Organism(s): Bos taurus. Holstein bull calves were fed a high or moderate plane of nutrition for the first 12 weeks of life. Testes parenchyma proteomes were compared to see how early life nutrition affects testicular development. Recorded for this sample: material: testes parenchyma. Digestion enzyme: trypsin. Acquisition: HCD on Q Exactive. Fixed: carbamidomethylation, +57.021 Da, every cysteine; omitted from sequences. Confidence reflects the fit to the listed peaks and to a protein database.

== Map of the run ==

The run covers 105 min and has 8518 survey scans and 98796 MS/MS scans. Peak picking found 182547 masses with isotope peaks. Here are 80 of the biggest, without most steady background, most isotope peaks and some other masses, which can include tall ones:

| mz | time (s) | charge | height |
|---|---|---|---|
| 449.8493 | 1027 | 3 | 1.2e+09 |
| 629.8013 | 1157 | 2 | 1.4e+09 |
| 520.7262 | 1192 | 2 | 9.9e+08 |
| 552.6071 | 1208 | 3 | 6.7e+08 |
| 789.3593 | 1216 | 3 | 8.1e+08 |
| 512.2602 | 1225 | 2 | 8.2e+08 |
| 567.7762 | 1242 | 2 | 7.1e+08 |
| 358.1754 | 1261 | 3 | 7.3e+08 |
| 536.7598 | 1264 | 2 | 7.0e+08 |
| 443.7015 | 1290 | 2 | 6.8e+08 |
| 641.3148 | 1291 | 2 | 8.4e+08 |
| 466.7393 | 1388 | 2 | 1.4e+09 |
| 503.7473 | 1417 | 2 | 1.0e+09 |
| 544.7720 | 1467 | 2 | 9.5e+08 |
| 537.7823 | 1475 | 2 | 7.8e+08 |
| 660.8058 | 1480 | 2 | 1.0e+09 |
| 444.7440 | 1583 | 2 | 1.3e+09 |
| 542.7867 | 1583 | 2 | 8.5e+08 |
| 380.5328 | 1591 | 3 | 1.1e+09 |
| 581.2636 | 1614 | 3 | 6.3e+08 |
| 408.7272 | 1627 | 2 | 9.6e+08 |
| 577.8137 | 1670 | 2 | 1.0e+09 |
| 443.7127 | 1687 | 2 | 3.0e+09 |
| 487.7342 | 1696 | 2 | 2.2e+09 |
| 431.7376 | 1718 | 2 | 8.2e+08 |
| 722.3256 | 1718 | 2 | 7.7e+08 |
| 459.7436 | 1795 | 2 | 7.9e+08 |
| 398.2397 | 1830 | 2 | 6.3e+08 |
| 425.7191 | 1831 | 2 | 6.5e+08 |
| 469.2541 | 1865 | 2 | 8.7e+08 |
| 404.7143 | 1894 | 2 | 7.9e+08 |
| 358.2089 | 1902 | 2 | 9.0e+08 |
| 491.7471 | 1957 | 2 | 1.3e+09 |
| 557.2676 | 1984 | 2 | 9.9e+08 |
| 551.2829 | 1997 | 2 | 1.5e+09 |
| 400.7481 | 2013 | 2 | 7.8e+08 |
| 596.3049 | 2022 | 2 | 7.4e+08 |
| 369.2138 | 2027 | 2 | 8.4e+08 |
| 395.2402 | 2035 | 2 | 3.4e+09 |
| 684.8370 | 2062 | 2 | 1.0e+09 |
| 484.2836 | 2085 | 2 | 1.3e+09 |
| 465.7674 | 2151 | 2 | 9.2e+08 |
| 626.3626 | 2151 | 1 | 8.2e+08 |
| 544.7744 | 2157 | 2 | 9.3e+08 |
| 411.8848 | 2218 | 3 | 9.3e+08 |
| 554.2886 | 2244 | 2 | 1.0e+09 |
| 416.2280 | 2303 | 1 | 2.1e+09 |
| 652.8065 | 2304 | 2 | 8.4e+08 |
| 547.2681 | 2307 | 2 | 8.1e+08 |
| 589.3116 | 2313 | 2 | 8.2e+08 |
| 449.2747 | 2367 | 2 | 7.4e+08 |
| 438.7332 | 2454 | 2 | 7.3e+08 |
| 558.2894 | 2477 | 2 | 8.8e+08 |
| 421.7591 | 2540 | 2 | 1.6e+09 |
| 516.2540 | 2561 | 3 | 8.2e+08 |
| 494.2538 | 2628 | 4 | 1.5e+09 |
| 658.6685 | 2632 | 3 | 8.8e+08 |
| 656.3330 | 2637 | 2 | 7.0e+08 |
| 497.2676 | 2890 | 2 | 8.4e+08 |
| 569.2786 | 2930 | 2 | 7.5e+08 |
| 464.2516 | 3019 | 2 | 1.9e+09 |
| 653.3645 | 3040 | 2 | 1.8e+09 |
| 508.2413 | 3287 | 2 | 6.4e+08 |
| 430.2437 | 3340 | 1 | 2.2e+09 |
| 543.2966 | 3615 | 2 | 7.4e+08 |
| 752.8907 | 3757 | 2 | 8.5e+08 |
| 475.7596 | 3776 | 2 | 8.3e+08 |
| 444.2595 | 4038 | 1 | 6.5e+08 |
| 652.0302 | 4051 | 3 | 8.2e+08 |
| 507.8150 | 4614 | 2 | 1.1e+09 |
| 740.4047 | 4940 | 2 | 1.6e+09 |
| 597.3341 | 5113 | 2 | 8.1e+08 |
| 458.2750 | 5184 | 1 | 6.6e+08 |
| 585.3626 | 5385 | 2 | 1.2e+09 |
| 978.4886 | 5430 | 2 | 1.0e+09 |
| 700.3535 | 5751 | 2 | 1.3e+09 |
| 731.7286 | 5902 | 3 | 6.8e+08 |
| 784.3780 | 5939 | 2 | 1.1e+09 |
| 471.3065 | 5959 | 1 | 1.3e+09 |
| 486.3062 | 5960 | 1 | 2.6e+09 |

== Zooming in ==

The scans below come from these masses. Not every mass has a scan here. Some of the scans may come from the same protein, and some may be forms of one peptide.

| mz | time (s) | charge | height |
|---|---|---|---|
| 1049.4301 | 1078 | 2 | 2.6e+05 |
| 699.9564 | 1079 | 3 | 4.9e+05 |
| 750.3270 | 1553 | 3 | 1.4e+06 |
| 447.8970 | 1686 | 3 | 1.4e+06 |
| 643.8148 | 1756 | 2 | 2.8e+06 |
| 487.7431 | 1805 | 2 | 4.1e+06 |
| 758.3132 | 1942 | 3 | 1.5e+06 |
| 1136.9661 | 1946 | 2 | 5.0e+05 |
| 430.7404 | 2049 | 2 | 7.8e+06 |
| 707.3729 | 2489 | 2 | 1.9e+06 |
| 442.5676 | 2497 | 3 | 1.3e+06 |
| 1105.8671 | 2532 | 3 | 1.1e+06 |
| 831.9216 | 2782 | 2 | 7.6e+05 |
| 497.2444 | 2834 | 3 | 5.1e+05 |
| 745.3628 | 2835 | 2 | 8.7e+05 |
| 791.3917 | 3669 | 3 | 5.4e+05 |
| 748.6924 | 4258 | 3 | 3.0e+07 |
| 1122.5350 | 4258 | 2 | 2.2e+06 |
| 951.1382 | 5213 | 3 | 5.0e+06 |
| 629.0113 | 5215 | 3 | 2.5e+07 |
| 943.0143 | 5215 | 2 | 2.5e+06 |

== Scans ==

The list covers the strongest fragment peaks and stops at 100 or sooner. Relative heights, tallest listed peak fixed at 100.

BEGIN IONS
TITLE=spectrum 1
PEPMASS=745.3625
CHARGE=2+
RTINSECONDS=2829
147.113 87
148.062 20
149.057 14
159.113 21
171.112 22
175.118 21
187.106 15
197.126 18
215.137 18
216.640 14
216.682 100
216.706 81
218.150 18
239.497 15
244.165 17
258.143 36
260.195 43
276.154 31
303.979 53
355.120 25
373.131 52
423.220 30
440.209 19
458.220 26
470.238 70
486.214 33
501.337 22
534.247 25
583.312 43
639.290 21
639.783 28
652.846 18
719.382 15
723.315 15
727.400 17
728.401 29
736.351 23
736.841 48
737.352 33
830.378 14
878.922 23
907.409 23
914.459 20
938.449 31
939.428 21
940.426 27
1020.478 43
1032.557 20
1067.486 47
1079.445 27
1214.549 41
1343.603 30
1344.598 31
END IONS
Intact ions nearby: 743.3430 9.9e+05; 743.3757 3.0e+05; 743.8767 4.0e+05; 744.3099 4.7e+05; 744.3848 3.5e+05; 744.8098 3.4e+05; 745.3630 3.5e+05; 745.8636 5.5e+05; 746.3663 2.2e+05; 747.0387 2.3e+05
Assignments:
m/z 147.113: y1
m/z 276.154: y2
m/z 423.220: y3
m/z 907.409: y7
m/z 1020.478: y8
m/z 470.238: b4
m/z 583.312: b5
m/z 938.449: b8
m/z 1067.486: b9
m/z 534.247: b9++
m/z 1214.549: b10
m/z 1343.603: b11
m/z 258.143: y2-H2O
m/z 736.351: parent-H2O++
m/z 736.841: parent-NH3++
m/z 1344.598: b11 isotope
Candidate: RTPDLPEEEFEK
P(correct): 0.99
Alternatives: -
Source protein: Telomeric repeat-binding factor 2-interacting protein 1 (TERF2IP, Q0VCT3)

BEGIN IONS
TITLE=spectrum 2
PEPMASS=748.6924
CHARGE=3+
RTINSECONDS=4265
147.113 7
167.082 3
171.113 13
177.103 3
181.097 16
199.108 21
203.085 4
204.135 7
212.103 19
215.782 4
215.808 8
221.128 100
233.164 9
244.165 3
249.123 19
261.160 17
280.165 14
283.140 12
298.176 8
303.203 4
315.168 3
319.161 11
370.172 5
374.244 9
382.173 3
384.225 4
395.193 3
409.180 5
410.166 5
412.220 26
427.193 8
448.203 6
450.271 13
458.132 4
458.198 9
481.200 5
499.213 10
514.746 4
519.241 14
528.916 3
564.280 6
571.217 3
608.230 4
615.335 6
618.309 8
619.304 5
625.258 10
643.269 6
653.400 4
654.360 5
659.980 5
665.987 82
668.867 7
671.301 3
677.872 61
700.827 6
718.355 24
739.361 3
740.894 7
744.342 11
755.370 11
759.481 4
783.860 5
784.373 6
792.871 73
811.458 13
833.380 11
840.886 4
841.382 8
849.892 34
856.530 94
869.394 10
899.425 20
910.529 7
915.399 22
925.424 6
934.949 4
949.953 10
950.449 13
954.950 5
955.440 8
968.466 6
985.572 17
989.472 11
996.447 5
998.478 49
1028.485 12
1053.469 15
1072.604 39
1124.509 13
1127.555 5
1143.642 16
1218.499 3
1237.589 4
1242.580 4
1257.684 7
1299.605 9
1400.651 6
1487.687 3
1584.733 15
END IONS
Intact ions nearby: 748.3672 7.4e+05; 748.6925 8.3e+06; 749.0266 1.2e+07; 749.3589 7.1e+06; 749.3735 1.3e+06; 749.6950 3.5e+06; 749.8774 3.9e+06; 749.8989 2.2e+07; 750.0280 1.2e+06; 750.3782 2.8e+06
Assignments:
m/z 147.113: y1
m/z 319.161: y3
m/z 448.203: y4
m/z 519.241: y5
m/z 618.309: y6
m/z 755.370: y7
m/z 915.399: y8
m/z 458.198: y8++
m/z 1028.485: y9
m/z 514.746: y9++
m/z 1127.555: y10
m/z 564.280: y10++
m/z 1242.580: y11
m/z 1299.605: y12
m/z 1400.651: y13
m/z 700.827: y13++
m/z 1487.687: y14
m/z 744.342: y14++
m/z 1584.733: y15
m/z 792.871: y15++
m/z 849.892: y16++
m/z 899.425: y17++
m/z 949.953: y18++
m/z 998.478: y19++
m/z 665.987: y19+++
m/z 249.123: b2
m/z 783.860: y15-H2O++
m/z 840.886: y16-H2O++
m/z 841.382: y16-NH3++
m/z 989.472: y19-H2O++
m/z 954.950: b18-NH3++
m/z 221.128: a2
m/z 280.165: int PTV-H2O
m/z 298.176: int PTV
m/z 315.168: int TVN
m/z 412.220: int PTVN
m/z 950.449: y18++ isotope
Candidate: TFPTVNPSTGDVICHVAEGDK
P(correct): 0.99
Alternatives: -
Source protein: Aldehyde dehydrogenase, mitochondrial (ALDH2, P20000)
Apparently also in the isolation window: LFLAGYDPTPTM(ox)R, 2+, precursor 749.38. Ions: b2 261.160, b3 374.244, y6 718.355, y7 833.380, y8 996.447, y9 1053.469, y10 1124.509, y11 1237.589

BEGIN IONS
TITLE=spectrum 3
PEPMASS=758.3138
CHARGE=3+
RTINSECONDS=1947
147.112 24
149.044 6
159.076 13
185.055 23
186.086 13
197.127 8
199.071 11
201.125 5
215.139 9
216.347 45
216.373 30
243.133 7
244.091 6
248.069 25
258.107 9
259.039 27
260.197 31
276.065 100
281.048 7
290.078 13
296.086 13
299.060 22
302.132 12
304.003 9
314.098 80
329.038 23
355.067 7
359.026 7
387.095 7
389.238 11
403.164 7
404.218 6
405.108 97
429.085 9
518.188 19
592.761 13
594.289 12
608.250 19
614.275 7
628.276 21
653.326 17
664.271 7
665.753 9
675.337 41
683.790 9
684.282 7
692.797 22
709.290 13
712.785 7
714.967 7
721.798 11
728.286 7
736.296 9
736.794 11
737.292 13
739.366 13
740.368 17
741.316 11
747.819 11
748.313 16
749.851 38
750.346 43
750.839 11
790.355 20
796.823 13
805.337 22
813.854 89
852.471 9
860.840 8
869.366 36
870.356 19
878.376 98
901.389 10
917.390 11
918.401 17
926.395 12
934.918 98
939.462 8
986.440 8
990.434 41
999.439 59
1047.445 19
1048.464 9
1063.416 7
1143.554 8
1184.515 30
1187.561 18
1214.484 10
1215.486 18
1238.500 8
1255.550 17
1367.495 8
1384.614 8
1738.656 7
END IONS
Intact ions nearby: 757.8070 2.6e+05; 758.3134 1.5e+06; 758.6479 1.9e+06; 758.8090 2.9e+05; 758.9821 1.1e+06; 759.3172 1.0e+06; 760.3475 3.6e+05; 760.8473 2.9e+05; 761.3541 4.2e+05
Assignments:
m/z 147.112: y1
m/z 260.197: y2
m/z 389.238: y3
m/z 675.337: y6
m/z 790.355: y7
m/z 918.401: y8
m/z 1047.445: y9
m/z 1184.515: y10
m/z 592.761: y10++
m/z 1255.550: y11
m/z 628.276: y11++
m/z 1384.614: y12
m/z 692.797: y12++
m/z 813.854: y14++
m/z 878.376: y15++
m/z 934.918: y16++
m/z 999.439: y17++
m/z 276.065: b2
m/z 405.108: b3
m/z 518.188: b4
m/z 901.389: y8-NH3
m/z 683.790: y12-H2O++
m/z 684.282: y12-NH3++
m/z 747.819: y13-H2O++
m/z 748.313: y13-NH3++
m/z 805.337: y14-NH3++
m/z 869.366: y15-H2O++
m/z 926.395: y16-NH3++
m/z 990.434: y17-H2O++
m/z 387.095: b3-H2O
m/z 248.069: a2
m/z 215.139: int EL-CO
m/z 243.133: int EL
m/z 244.091: int EN
m/z 258.107: int QE
m/z 290.078: int CE
m/z 403.164: int CEL
Candidate: DCELENQEAHEQDGNDELK
P(correct): 0.99
Alternatives: -
Source protein: SAFB-like transcription modulator (SLTM, A0A3Q1NB02)

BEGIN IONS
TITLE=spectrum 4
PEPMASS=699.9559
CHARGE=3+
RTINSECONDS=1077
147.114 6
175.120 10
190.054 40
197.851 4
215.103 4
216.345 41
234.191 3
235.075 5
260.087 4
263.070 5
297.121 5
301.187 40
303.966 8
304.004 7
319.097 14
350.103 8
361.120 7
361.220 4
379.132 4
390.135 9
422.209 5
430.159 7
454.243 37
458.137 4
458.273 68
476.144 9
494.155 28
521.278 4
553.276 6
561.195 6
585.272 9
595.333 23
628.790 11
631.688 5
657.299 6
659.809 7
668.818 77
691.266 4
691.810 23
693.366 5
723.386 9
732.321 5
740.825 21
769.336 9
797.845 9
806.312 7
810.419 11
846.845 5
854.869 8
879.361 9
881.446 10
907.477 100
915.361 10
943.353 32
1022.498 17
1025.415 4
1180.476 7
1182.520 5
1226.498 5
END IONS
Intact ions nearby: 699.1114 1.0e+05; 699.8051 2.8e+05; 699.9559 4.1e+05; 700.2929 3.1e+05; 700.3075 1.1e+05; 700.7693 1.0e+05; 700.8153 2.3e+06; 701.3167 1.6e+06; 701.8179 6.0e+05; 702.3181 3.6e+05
Assignments:
m/z 147.114: y1
m/z 301.187: y3
m/z 553.276: y5
m/z 1182.520: y12
m/z 740.825: y16++
m/z 769.336: y17++
m/z 797.845: y18++
m/z 854.869: y19++
m/z 190.054: b1
m/z 319.097: b2
m/z 390.135: b3
m/z 561.195: b5
m/z 732.321: y16-NH3++
Candidate: (ac)-M(ox)EANGGPGGSGGANDSQHDPGK
P(correct): 0.90
Alternatives: -
Source protein: Musashi RNA binding protein 2 (MSI2, A0A3Q1LVY4)

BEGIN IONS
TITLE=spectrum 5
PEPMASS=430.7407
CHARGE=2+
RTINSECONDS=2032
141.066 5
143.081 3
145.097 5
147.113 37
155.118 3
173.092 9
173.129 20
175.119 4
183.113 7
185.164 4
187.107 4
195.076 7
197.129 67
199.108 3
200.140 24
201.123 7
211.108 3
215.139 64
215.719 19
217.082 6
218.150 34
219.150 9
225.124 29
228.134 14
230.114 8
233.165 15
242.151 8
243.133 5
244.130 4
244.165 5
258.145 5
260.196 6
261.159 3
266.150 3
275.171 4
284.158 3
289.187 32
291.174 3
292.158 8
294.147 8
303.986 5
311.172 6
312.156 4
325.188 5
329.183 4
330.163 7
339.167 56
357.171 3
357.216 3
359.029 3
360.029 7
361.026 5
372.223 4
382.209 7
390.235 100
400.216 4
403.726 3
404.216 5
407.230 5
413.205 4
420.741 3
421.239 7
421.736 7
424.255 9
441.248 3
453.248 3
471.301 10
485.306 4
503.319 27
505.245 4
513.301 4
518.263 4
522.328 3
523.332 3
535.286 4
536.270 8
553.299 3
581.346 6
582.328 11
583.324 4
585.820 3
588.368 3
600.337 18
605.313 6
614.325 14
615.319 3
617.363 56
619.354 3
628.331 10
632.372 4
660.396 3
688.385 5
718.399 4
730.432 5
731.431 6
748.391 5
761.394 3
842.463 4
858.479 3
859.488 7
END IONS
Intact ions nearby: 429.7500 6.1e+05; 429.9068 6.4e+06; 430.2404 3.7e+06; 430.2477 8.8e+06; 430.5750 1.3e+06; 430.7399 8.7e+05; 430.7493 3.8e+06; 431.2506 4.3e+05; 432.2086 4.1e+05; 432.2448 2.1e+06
Assignments:
m/z 147.113: y1
m/z 275.171: y3
m/z 617.363: y5
m/z 688.385: y6
m/z 173.092: b2
m/z 244.130: b3
m/z 329.183: b6++
m/z 187.107: y2-NH3
m/z 258.145: y3-NH3
m/z 600.337: y5-NH3
m/z 145.097: a2
m/z 421.736: parent-H2O++
Candidate: TAARWAGK
P(correct): 0.50
Alternatives: ELDDKIK [0.20]
More than one sequence is compatible with the scan.
Source protein: Kinesin-like protein KIF2B (KIF2B, A6H750), if the peptide is right

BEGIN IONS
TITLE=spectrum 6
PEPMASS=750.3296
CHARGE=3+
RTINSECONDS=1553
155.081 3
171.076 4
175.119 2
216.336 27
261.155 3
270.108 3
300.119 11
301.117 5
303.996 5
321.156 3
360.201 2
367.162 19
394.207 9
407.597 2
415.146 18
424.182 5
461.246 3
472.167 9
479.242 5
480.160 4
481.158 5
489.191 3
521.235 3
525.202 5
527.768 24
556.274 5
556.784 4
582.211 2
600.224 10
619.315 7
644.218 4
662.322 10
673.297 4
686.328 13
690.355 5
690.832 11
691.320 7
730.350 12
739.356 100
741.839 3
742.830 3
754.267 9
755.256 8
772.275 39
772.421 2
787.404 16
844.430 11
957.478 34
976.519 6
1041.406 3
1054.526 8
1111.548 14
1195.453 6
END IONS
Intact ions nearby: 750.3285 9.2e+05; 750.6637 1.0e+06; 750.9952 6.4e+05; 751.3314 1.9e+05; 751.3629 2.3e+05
Assignments:
m/z 175.119: y1
m/z 360.201: y3
m/z 461.246: y4
m/z 619.315: y6
m/z 690.355: y7
m/z 787.404: y8
m/z 394.207: y8++
m/z 844.430: y9
m/z 957.478: y10
m/z 479.242: y10++
m/z 1054.526: y11
m/z 527.768: y11++
m/z 1111.548: y12
m/z 556.274: y12++
m/z 662.322: y14++
m/z 690.832: y15++
m/z 739.356: y16++
m/z 472.167: b5
m/z 644.218: b7
m/z 772.275: b8
m/z 1195.453: b13
m/z 730.350: y16-H2O++
m/z 754.267: b8-H2O
m/z 755.256: b8-NH3
m/z 155.081: int PG
m/z 171.076: int P(ox)G
m/z 270.108: int GPD
m/z 300.119: int P(ox)GE
m/z 301.117: int DGQ
m/z 367.162: int PGPD
m/z 415.146: int DP(ox)GE
m/z 424.182: int PGPDG
m/z 521.235: int PGPDGP
m/z 600.224: int P(ox)GEDGQ
Candidate: GDP(ox)GEDGQPGPDGPP(ox)GPAGTTGQR
P(correct): 0.60
Alternatives: -
Source protein: Collagen type V alpha 2 chain (COL5A2, F1N2Y2), if the peptide is right

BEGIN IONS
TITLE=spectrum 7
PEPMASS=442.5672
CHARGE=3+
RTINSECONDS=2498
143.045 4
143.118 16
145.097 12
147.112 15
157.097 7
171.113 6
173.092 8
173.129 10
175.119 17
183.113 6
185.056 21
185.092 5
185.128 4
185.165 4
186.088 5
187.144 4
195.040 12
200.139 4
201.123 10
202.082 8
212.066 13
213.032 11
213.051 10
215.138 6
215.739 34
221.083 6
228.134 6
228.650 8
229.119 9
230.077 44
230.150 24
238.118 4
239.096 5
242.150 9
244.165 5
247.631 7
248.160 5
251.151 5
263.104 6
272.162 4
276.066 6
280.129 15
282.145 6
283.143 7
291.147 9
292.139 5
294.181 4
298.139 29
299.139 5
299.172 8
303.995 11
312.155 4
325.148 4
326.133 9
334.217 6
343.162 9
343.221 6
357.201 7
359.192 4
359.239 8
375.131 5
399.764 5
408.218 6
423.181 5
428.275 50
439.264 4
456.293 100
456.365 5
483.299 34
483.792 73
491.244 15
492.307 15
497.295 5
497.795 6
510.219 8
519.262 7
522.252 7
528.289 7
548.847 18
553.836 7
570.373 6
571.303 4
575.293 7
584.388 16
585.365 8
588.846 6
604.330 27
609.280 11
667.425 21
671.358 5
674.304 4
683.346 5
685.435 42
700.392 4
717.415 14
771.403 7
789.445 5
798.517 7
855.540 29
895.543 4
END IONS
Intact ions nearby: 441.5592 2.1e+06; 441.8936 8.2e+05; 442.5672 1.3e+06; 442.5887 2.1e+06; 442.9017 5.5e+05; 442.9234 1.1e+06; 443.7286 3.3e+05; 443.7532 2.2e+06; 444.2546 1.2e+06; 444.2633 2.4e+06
Assignments:
m/z 147.112: y1
m/z 248.160: y2
m/z 491.244: y4
m/z 604.330: y5
m/z 717.415: y6
m/z 571.303: y10++
m/z 185.092: b2
m/z 510.219: b5
m/z 609.280: b6
m/z 230.150: y2-H2O
m/z 359.192: y3-NH3
m/z 700.392: y6-NH3
m/z 157.097: a2
Candidate: SPGHMVILDQTK
P(correct): 0.90
Alternatives: -
Source protein: SAFB-like transcription modulator (SLTM, A0A3Q1NB02)

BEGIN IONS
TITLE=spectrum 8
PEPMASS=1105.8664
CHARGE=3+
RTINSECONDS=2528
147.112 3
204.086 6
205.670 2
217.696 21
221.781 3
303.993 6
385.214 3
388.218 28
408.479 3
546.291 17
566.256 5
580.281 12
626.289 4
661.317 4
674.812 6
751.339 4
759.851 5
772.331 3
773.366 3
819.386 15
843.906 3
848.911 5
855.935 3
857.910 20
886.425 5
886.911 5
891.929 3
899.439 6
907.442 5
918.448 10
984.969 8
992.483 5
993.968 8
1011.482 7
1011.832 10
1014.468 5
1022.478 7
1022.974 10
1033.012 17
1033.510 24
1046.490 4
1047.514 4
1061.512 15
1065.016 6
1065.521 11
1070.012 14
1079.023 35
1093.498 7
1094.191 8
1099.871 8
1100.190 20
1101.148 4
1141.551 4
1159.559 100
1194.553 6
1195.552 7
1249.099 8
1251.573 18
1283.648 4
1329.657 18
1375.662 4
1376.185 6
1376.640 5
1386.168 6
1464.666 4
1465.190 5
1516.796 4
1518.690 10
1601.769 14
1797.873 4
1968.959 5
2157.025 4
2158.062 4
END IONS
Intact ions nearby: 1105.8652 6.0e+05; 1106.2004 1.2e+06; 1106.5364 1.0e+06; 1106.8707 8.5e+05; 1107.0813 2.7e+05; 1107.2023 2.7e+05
Assignments:
m/z 147.112: y1
m/z 388.218: y4
m/z 546.291: y6
m/z 661.317: y7
m/z 819.386: y9
m/z 918.448: y10
m/z 1159.559: y13
m/z 580.281: y13++
m/z 1329.657: y15
m/z 1601.769: y18
m/z 1797.873: y20
m/z 899.439: y20++
m/z 1033.012: y23++
m/z 1061.512: y24++
m/z 1375.662: y30++
m/z 566.256: b6
m/z 751.339: b8
m/z 907.442: b9
m/z 1093.498: b11
m/z 1194.553: b12
m/z 1251.573: b13
m/z 626.289: b13++
m/z 674.812: b14++
m/z 1518.690: b16
m/z 759.851: b16++
m/z 857.910: b18++
m/z 886.425: b19++
m/z 993.968: b21++
m/z 1022.478: b22++
m/z 2157.025: b23
m/z 1079.023: b23++
m/z 1249.099: b27++
m/z 1464.666: b32++
m/z 1141.551: y13-H2O
m/z 848.911: b18-H2O++
m/z 984.969: b21-H2O++
m/z 1070.012: b23-H2O++
m/z 1376.640: b30-H2O++
m/z 1099.871: parent-H2O+++
m/z 1100.190: parent-NH3+++
m/z 1022.974: b22++ isotope
m/z 1033.510: y23++ isotope
m/z 1195.552: b12 isotope
Candidate: GPEGPQGQRGETGPP(ox)GPVGSQGLP(ox)GAVGTDGTP(ox)GAK
P(correct): 0.70
Alternatives: -
Source protein: Collagen type V alpha 2 chain (COL5A2, F1N2Y2), if the peptide is right

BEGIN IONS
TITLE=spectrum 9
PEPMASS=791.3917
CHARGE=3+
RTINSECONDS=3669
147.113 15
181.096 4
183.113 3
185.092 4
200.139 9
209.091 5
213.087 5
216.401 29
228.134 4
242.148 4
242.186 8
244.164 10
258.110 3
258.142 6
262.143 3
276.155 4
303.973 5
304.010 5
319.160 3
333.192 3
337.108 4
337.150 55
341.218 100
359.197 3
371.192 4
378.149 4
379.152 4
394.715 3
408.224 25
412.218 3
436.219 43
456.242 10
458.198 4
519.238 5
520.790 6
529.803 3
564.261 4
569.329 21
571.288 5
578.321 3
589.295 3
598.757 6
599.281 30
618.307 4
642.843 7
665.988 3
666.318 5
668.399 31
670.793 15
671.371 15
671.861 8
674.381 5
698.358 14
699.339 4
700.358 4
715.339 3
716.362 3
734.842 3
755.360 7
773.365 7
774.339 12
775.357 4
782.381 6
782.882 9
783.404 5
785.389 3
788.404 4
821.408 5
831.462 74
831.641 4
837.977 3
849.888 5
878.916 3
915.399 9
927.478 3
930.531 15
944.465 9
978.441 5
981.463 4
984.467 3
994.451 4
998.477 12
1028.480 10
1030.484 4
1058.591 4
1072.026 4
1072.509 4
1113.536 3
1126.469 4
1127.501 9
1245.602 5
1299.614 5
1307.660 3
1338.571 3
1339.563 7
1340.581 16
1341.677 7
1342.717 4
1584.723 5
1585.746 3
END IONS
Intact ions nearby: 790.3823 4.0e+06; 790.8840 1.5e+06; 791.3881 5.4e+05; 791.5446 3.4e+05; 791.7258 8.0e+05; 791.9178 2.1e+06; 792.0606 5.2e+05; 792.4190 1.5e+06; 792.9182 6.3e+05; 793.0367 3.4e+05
Compared with scan 2, this peptide measures about 128.10 Da heavier. Recurring here: scan 2's y8, y8++, y9, y12, y15, y16++, y19++ and y19+++.
Assignments:
m/z 147.113: y1
m/z 262.143: y2
m/z 319.160: y3
m/z 519.238: y5
m/z 618.307: y6
m/z 755.360: y7
m/z 915.399: y8
m/z 458.198: y8++
m/z 1028.480: y9
m/z 1299.614: y12
m/z 1584.723: y15
m/z 849.888: y16++
m/z 998.477: y19++
m/z 665.988: y19+++
m/z 1072.026: y20++
m/z 674.381: b6
m/z 394.715: b7++
m/z 1245.602: b12
m/z 927.478: b17++
m/z 1113.536: b21++
m/z 785.389: parent-H2O+++
m/z 666.318: y19+++ isotope
Candidate: KTFPTVNPSTGDVICHVAEGDK
P(correct): 0.90
Alternatives: -
Source protein: Aldehyde dehydrogenase, mitochondrial (ALDH2, P20000)

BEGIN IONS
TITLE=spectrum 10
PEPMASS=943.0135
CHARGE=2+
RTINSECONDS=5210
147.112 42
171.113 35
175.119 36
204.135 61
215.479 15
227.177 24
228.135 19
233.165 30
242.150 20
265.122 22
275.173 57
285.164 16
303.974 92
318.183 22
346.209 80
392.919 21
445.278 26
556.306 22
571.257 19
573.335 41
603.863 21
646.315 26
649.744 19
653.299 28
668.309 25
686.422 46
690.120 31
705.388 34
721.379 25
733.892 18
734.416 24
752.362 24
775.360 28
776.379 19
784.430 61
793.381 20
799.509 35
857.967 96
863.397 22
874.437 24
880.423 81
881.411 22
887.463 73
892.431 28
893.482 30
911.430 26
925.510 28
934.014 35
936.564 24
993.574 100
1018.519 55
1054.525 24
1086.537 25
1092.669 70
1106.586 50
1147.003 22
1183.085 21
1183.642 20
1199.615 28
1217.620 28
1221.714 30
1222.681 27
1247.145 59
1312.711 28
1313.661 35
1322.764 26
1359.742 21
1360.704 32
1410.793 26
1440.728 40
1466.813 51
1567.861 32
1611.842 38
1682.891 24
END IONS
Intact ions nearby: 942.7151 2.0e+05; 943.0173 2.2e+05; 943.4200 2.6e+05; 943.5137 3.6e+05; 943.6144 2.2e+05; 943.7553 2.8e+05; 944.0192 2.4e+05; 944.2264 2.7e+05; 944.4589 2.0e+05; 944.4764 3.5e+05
Assignments:
m/z 147.112: y1
m/z 204.135: y2
m/z 275.173: y3
m/z 346.209: y4
m/z 445.278: y5
m/z 573.335: y6
m/z 686.422: y7
m/z 799.509: y8
m/z 936.564: y9
m/z 993.574: y10
m/z 1092.669: y11
m/z 1221.714: y12
m/z 1322.764: y13
m/z 705.388: y14++
m/z 1466.813: y15
m/z 733.892: y15++
m/z 1567.861: y16
m/z 784.430: y16++
m/z 857.967: y17++
m/z 893.482: y18++
m/z 171.113: b2
m/z 318.183: b3
m/z 793.381: b8
m/z 892.431: b9
m/z 1086.537: b11
m/z 1199.615: b12
m/z 1312.711: b13
m/z 1440.728: b14
m/z 556.306: y6-NH3
m/z 646.315: b7-H2O
m/z 775.360: b8-H2O
m/z 874.437: b9-H2O
m/z 934.014: parent-H2O++
m/z 227.177: int LI
m/z 228.135: int QV
m/z 242.150: int IQ
Candidate: VAFTGSTEVGHLIQVAAGK
P(correct): 0.99
Alternatives: -
Source protein: Aldehyde dehydrogenase, mitochondrial (ALDH2, P20000)

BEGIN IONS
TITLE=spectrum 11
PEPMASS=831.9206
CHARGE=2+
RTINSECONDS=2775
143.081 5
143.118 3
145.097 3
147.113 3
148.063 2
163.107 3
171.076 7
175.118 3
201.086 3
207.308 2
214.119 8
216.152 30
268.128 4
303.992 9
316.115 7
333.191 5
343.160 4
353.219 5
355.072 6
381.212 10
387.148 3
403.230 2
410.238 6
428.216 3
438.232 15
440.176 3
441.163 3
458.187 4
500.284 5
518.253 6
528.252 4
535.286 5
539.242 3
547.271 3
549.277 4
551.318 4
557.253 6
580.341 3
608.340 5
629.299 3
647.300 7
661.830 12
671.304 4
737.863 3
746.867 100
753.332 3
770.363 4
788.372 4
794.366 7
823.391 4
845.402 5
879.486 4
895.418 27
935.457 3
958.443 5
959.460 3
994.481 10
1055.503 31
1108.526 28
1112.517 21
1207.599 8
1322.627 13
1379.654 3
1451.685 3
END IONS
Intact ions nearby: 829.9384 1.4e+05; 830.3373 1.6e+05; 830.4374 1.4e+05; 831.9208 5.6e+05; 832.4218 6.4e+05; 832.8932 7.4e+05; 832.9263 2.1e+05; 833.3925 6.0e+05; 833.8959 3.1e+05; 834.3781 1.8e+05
Assignments:
m/z 147.113: y1
m/z 547.271: y5
m/z 788.372: y8
m/z 845.402: y9
m/z 958.443: y10
m/z 1055.503: y11
m/z 528.252: y11++
m/z 1112.517: y12
m/z 661.830: y14++
m/z 1379.654: y15
m/z 746.867: y16++
m/z 438.232: b5
m/z 551.318: b6
m/z 608.340: b7
m/z 770.363: y8-H2O
m/z 1207.599: y13-H2O
m/z 737.863: y16-H2O++
m/z 143.118: a2
m/z 410.238: a5
m/z 580.341: a7
m/z 823.391: parent-NH3++
m/z 143.081: int P(ox)G-CO
m/z 171.076: int P(ox)G
m/z 268.128: int P(ox)GP
m/z 381.212: int LP(ox)GP
m/z 535.286: int P(ox)GPLGP
Candidate: GLP(ox)GPLGPP(ox)GPSGP(ox)TGEK
P(correct): 0.70
Alternatives: -
Source protein: Collagen type V alpha 2 chain (COL5A2, F1N2Y2), if the peptide is right

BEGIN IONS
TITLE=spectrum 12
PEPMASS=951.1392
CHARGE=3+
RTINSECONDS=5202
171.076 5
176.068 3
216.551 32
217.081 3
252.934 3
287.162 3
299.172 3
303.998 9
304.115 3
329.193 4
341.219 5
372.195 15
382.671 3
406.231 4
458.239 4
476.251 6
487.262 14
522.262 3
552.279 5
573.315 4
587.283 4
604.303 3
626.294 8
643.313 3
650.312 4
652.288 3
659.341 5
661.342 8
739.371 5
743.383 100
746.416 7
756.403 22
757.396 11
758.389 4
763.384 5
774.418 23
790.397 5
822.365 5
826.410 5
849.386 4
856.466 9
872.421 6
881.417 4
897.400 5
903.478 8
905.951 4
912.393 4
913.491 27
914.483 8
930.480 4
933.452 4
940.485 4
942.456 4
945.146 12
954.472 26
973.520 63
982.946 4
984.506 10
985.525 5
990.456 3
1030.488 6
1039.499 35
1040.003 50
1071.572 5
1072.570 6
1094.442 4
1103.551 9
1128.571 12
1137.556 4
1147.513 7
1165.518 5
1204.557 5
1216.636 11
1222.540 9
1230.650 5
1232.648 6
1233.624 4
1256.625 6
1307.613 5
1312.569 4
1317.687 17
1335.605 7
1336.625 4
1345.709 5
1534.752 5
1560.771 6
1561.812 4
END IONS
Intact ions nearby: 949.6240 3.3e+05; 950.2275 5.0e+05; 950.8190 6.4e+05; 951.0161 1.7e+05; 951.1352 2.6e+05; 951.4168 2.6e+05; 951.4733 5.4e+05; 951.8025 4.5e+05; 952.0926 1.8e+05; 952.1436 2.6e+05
Assignments:
m/z 329.193: y3
m/z 573.315: y5
m/z 287.162: y5++
m/z 743.383: y7
m/z 372.195: y7++
m/z 856.466: y8
m/z 913.491: y9
m/z 984.506: y10
m/z 1071.572: y11
m/z 1128.571: y12
m/z 1256.625: y13
m/z 905.951: y19++
m/z 954.472: y20++
m/z 1039.499: y22++
m/z 476.251: b5
m/z 604.303: b6
m/z 661.342: b7
m/z 774.418: b8
m/z 763.384: y16-H2O++
m/z 1030.488: y22-H2O++
m/z 458.239: b5-H2O
m/z 587.283: b6-NH3
m/z 643.313: b7-H2O
m/z 756.403: b8-H2O
m/z 757.396: b8-NH3
m/z 1137.556: b12-NH3
m/z 746.416: a8
m/z 945.146: parent-H2O+++
m/z 171.076: int P(ox)G
m/z 299.172: int GLQ
m/z 1040.003: y22++ isotope
Candidate: GFTGLQGLP(ox)GPP(ox)GPTGEQGSAGIP(ox)GPFGPR
P(correct): 0.70
Alternatives: -
Source protein: Collagen type V alpha 2 chain (COL5A2, F1N2Y2), if the peptide is right

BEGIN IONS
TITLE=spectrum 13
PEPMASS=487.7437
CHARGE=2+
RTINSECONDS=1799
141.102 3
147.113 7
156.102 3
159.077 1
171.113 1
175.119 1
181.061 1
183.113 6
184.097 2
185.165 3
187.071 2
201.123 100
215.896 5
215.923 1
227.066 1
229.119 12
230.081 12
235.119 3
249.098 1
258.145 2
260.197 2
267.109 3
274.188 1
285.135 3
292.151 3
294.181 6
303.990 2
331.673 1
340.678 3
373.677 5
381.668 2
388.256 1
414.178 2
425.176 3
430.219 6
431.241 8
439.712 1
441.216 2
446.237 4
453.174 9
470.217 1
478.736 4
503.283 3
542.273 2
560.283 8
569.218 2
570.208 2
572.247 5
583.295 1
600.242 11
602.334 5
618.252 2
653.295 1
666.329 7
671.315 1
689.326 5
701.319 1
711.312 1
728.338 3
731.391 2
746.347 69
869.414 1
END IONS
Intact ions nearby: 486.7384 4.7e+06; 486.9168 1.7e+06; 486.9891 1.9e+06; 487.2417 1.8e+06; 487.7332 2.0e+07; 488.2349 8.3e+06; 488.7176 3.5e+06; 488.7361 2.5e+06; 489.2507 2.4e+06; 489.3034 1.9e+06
Assignments:
m/z 147.113: y1
m/z 388.256: y3
m/z 503.283: y4
m/z 731.391: y6
m/z 258.145: y2-NH3
m/z 227.066: b2-NH3
m/z 569.218: b5-H2O
m/z 570.208: b5-NH3
m/z 478.736: parent-H2O++
Candidate: QDDLDLQK
P(correct): 0.90
Alternatives: -
Source protein: Telomeric repeat-binding factor 2-interacting protein 1 (TERF2IP, Q0VCT3)
Apparently also in the isolation window: DLGEEHFK, 2+, precursor 487.73. Ions: b2 229.119, y2 294.181, y3 431.241, y4 560.283, y5 689.326, y6 746.347

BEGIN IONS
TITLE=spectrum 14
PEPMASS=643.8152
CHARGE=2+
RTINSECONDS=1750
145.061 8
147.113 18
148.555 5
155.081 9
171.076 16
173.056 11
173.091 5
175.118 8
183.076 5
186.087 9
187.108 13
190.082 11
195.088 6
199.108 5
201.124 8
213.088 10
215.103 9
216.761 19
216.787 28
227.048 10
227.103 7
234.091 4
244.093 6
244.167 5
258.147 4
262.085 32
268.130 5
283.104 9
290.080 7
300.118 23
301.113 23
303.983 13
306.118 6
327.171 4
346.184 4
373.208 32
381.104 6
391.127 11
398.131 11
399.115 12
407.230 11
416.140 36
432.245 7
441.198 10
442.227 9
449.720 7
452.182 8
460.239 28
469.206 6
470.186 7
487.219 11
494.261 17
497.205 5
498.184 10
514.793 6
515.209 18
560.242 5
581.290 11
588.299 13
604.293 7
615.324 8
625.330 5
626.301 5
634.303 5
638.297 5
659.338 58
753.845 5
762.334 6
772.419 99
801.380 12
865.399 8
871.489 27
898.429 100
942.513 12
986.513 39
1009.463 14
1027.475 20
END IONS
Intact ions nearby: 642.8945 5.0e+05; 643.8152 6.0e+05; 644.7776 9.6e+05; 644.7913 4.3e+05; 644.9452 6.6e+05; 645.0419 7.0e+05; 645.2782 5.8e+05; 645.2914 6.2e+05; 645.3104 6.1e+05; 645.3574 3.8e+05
Assignments:
m/z 147.113: y1
m/z 373.208: y3
m/z 460.239: y4
m/z 588.299: y5
m/z 659.338: y6
m/z 772.419: y7
m/z 871.489: y8
m/z 986.513: y9
m/z 173.056: b2
m/z 301.113: b3
m/z 416.140: b4
m/z 515.209: b5
m/z 258.147: y2-H2O
m/z 442.227: y4-H2O
m/z 283.104: b3-H2O
m/z 398.131: b4-H2O
m/z 399.115: b4-NH3
m/z 498.184: b5-NH3
m/z 145.061: a2
m/z 186.087: int GQ
m/z 187.108: int DV-CO
m/z 199.108: int PE-CO
m/z 215.103: int DV
m/z 227.103: int PE
m/z 244.093: int QD
Candidate: DGQDVIAQSPEK
P(correct): 0.99
Alternatives: -
Source protein: SAFB-like transcription modulator (SLTM, A0A3Q1NB02)
Apparently also in the isolation window: TCEPGYSPSYK, 2+, precursor 644.78. Ions: b2 262.085, b3 391.127, y4 494.261, y5 581.290, y7 801.380, y8 898.429, y9 1027.475

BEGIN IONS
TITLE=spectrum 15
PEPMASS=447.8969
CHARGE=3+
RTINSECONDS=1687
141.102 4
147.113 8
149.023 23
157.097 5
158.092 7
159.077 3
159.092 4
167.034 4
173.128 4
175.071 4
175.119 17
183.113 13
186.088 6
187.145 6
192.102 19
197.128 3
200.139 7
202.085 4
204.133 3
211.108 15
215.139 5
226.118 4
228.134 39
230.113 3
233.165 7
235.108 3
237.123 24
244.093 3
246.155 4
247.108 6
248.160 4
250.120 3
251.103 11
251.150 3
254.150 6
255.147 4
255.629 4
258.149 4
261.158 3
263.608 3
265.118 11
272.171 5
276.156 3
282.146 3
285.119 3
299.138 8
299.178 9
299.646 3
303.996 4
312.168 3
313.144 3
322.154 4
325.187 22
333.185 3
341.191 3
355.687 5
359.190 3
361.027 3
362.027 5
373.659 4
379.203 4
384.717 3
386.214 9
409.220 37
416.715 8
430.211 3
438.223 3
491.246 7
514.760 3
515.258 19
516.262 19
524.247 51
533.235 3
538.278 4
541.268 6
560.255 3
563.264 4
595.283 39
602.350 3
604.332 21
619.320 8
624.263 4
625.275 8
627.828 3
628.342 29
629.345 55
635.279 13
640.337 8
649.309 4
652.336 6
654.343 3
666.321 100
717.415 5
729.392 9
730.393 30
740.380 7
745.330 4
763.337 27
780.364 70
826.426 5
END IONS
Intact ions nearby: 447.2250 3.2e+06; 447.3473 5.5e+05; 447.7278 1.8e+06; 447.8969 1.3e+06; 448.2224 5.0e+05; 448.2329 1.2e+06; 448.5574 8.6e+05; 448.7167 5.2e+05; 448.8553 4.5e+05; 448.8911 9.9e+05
Relative to scan 7, this peptide measures about 15.99 Da heavier. Recurring here: scan 7's y1, y2, y4, y5 and y6. Moved by the same mass: scan 7's b6 to 625.275.
Assignments:
m/z 147.113: y1
m/z 248.160: y2
m/z 491.246: y4
m/z 604.332: y5
m/z 717.415: y6
m/z 627.828: y11++
m/z 263.608: b5++
m/z 625.275: b6
m/z 313.144: b6++
m/z 359.190: y3-NH3
m/z 237.123: y4-H2O++
m/z 619.320: y11-NH3++
m/z 157.097: a2
Candidate: SPGHM(ox)VILDQTK
P(correct): 0.90
Alternatives: -
Source protein: SAFB-like transcription modulator (SLTM, A0A3Q1NB02)
Apparently also in the isolation window: YTIENPR, 2+, precursor 446.73. Ions: y1 175.119, b2 265.118, y2 272.171, y3 386.214, y4 515.258, y5 628.342, y6 729.392

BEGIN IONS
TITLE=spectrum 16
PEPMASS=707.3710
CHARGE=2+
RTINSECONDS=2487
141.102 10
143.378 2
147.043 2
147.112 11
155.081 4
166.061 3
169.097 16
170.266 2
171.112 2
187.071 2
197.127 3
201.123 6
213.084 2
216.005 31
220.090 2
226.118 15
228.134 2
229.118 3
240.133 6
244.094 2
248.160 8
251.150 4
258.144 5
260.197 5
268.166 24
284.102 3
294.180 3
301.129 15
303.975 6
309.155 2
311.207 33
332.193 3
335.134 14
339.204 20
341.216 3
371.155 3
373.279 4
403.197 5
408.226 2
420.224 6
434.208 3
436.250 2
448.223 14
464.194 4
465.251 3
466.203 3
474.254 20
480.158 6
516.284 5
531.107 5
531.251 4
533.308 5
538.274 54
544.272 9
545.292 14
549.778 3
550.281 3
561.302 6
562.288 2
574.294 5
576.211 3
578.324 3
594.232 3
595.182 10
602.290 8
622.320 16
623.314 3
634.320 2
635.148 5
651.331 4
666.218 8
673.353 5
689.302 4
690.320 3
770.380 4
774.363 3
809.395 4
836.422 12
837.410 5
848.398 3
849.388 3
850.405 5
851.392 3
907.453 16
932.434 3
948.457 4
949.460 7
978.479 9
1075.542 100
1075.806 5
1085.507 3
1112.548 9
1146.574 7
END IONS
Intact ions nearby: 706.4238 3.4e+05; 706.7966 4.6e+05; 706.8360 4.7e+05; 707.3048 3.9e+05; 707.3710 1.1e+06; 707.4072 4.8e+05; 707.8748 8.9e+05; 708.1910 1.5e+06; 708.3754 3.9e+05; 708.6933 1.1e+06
Assignments:
m/z 147.112: y1
m/z 248.160: y2
m/z 474.254: y4
m/z 545.292: y5
m/z 673.353: y6
m/z 836.422: y7
m/z 907.453: y8
m/z 978.479: y9
m/z 1075.542: y10
m/z 538.274: y10++
m/z 1146.574: y11
m/z 622.320: y12++
m/z 171.112: b2
m/z 268.166: b3
m/z 339.204: b4
m/z 436.250: b5
m/z 578.324: b7
m/z 311.207: a4
m/z 141.102: int PA-CO
m/z 155.081: int GP
m/z 169.097: int PA
m/z 226.118: int GPA
m/z 240.133: int APA
m/z 403.197: int PAAY
m/z 408.226: int PAPAA
m/z 531.251: int PAAYQ
m/z 602.290: int PAAYQA
Candidate: LGPAPAAYQAPETK
P(correct): 0.99
Alternatives: -
Source protein: Telomeric repeat-binding factor 2-interacting protein 1 (TERF2IP, Q0VCT3)

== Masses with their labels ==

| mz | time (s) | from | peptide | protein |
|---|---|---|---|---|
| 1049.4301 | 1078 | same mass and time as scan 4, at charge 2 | (ac)-M(ox)EANGGPGGSGGANDSQHDPGK | MSI2 |
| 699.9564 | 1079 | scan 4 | (ac)-M(ox)EANGGPGGSGGANDSQHDPGK | MSI2 |
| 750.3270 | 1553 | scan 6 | GDP(ox)GEDGQPGPDGPP(ox)GPAGTTGQR (uncertain) | COL5A2, if the peptide is right |
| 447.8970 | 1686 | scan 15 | SPGHM(ox)VILDQTK | SLTM |
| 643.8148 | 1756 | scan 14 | DGQDVIAQSPEK | SLTM |
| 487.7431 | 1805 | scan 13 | QDDLDLQK | TERF2IP |
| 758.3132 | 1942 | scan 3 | DCELENQEAHEQDGNDELK | SLTM |
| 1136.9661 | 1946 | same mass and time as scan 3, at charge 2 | DCELENQEAHEQDGNDELK | SLTM |
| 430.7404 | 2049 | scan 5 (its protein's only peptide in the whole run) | TAARWAGK (only a guess) | KIF2B, if the peptide is right (rests on one peptide) |
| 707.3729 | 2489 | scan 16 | LGPAPAAYQAPETK | TERF2IP |
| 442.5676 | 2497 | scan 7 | SPGHMVILDQTK | SLTM |
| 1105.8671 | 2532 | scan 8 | GPEGPQGQRGETGPP(ox)GPVGSQGLP(ox)GAVGTDGTP(ox)GAK (uncertain) | COL5A2, if the peptide is right |
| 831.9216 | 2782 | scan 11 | GLP(ox)GPLGPP(ox)GPSGP(ox)TGEK (uncertain) | COL5A2, if the peptide is right |
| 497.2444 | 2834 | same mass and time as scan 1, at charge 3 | RTPDLPEEEFEK | TERF2IP |
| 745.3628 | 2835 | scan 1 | RTPDLPEEEFEK | TERF2IP |
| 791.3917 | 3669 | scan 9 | KTFPTVNPSTGDVICHVAEGDK | ALDH2 |
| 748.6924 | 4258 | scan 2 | TFPTVNPSTGDVICHVAEGDK | ALDH2 |
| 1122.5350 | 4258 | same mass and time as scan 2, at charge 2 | TFPTVNPSTGDVICHVAEGDK | ALDH2 |
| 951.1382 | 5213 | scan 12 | GFTGLQGLP(ox)GPP(ox)GPTGEQGSAGIP(ox)GPFGPR (uncertain) | COL5A2, if the peptide is right |
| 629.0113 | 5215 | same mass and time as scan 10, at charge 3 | VAFTGSTEVGHLIQVAAGK | ALDH2 |
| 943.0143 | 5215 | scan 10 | VAFTGSTEVGHLIQVAAGK | ALDH2 |

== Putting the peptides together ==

- Scans 1, 13 and 16: 3 peptides of Telomeric repeat-binding factor 2-interacting protein 1 (TERF2IP, Q0VCT3). These scans cover residues 101-114, 231-242 and 365-372 of its 399 residues.
- Scans 2, 9 and 10: 3 peptides of Aldehyde dehydrogenase, mitochondrial (ALDH2, P20000). These scans cover residues 55-76 and 261-279 of its 520 residues.
- Scans 3, 7, 14 and 15: 3 peptides of SAFB-like transcription modulator (SLTM, A0A3Q1NB02). These scans cover residues 106-124, 281-292 and 553-564 of its 1031 residues.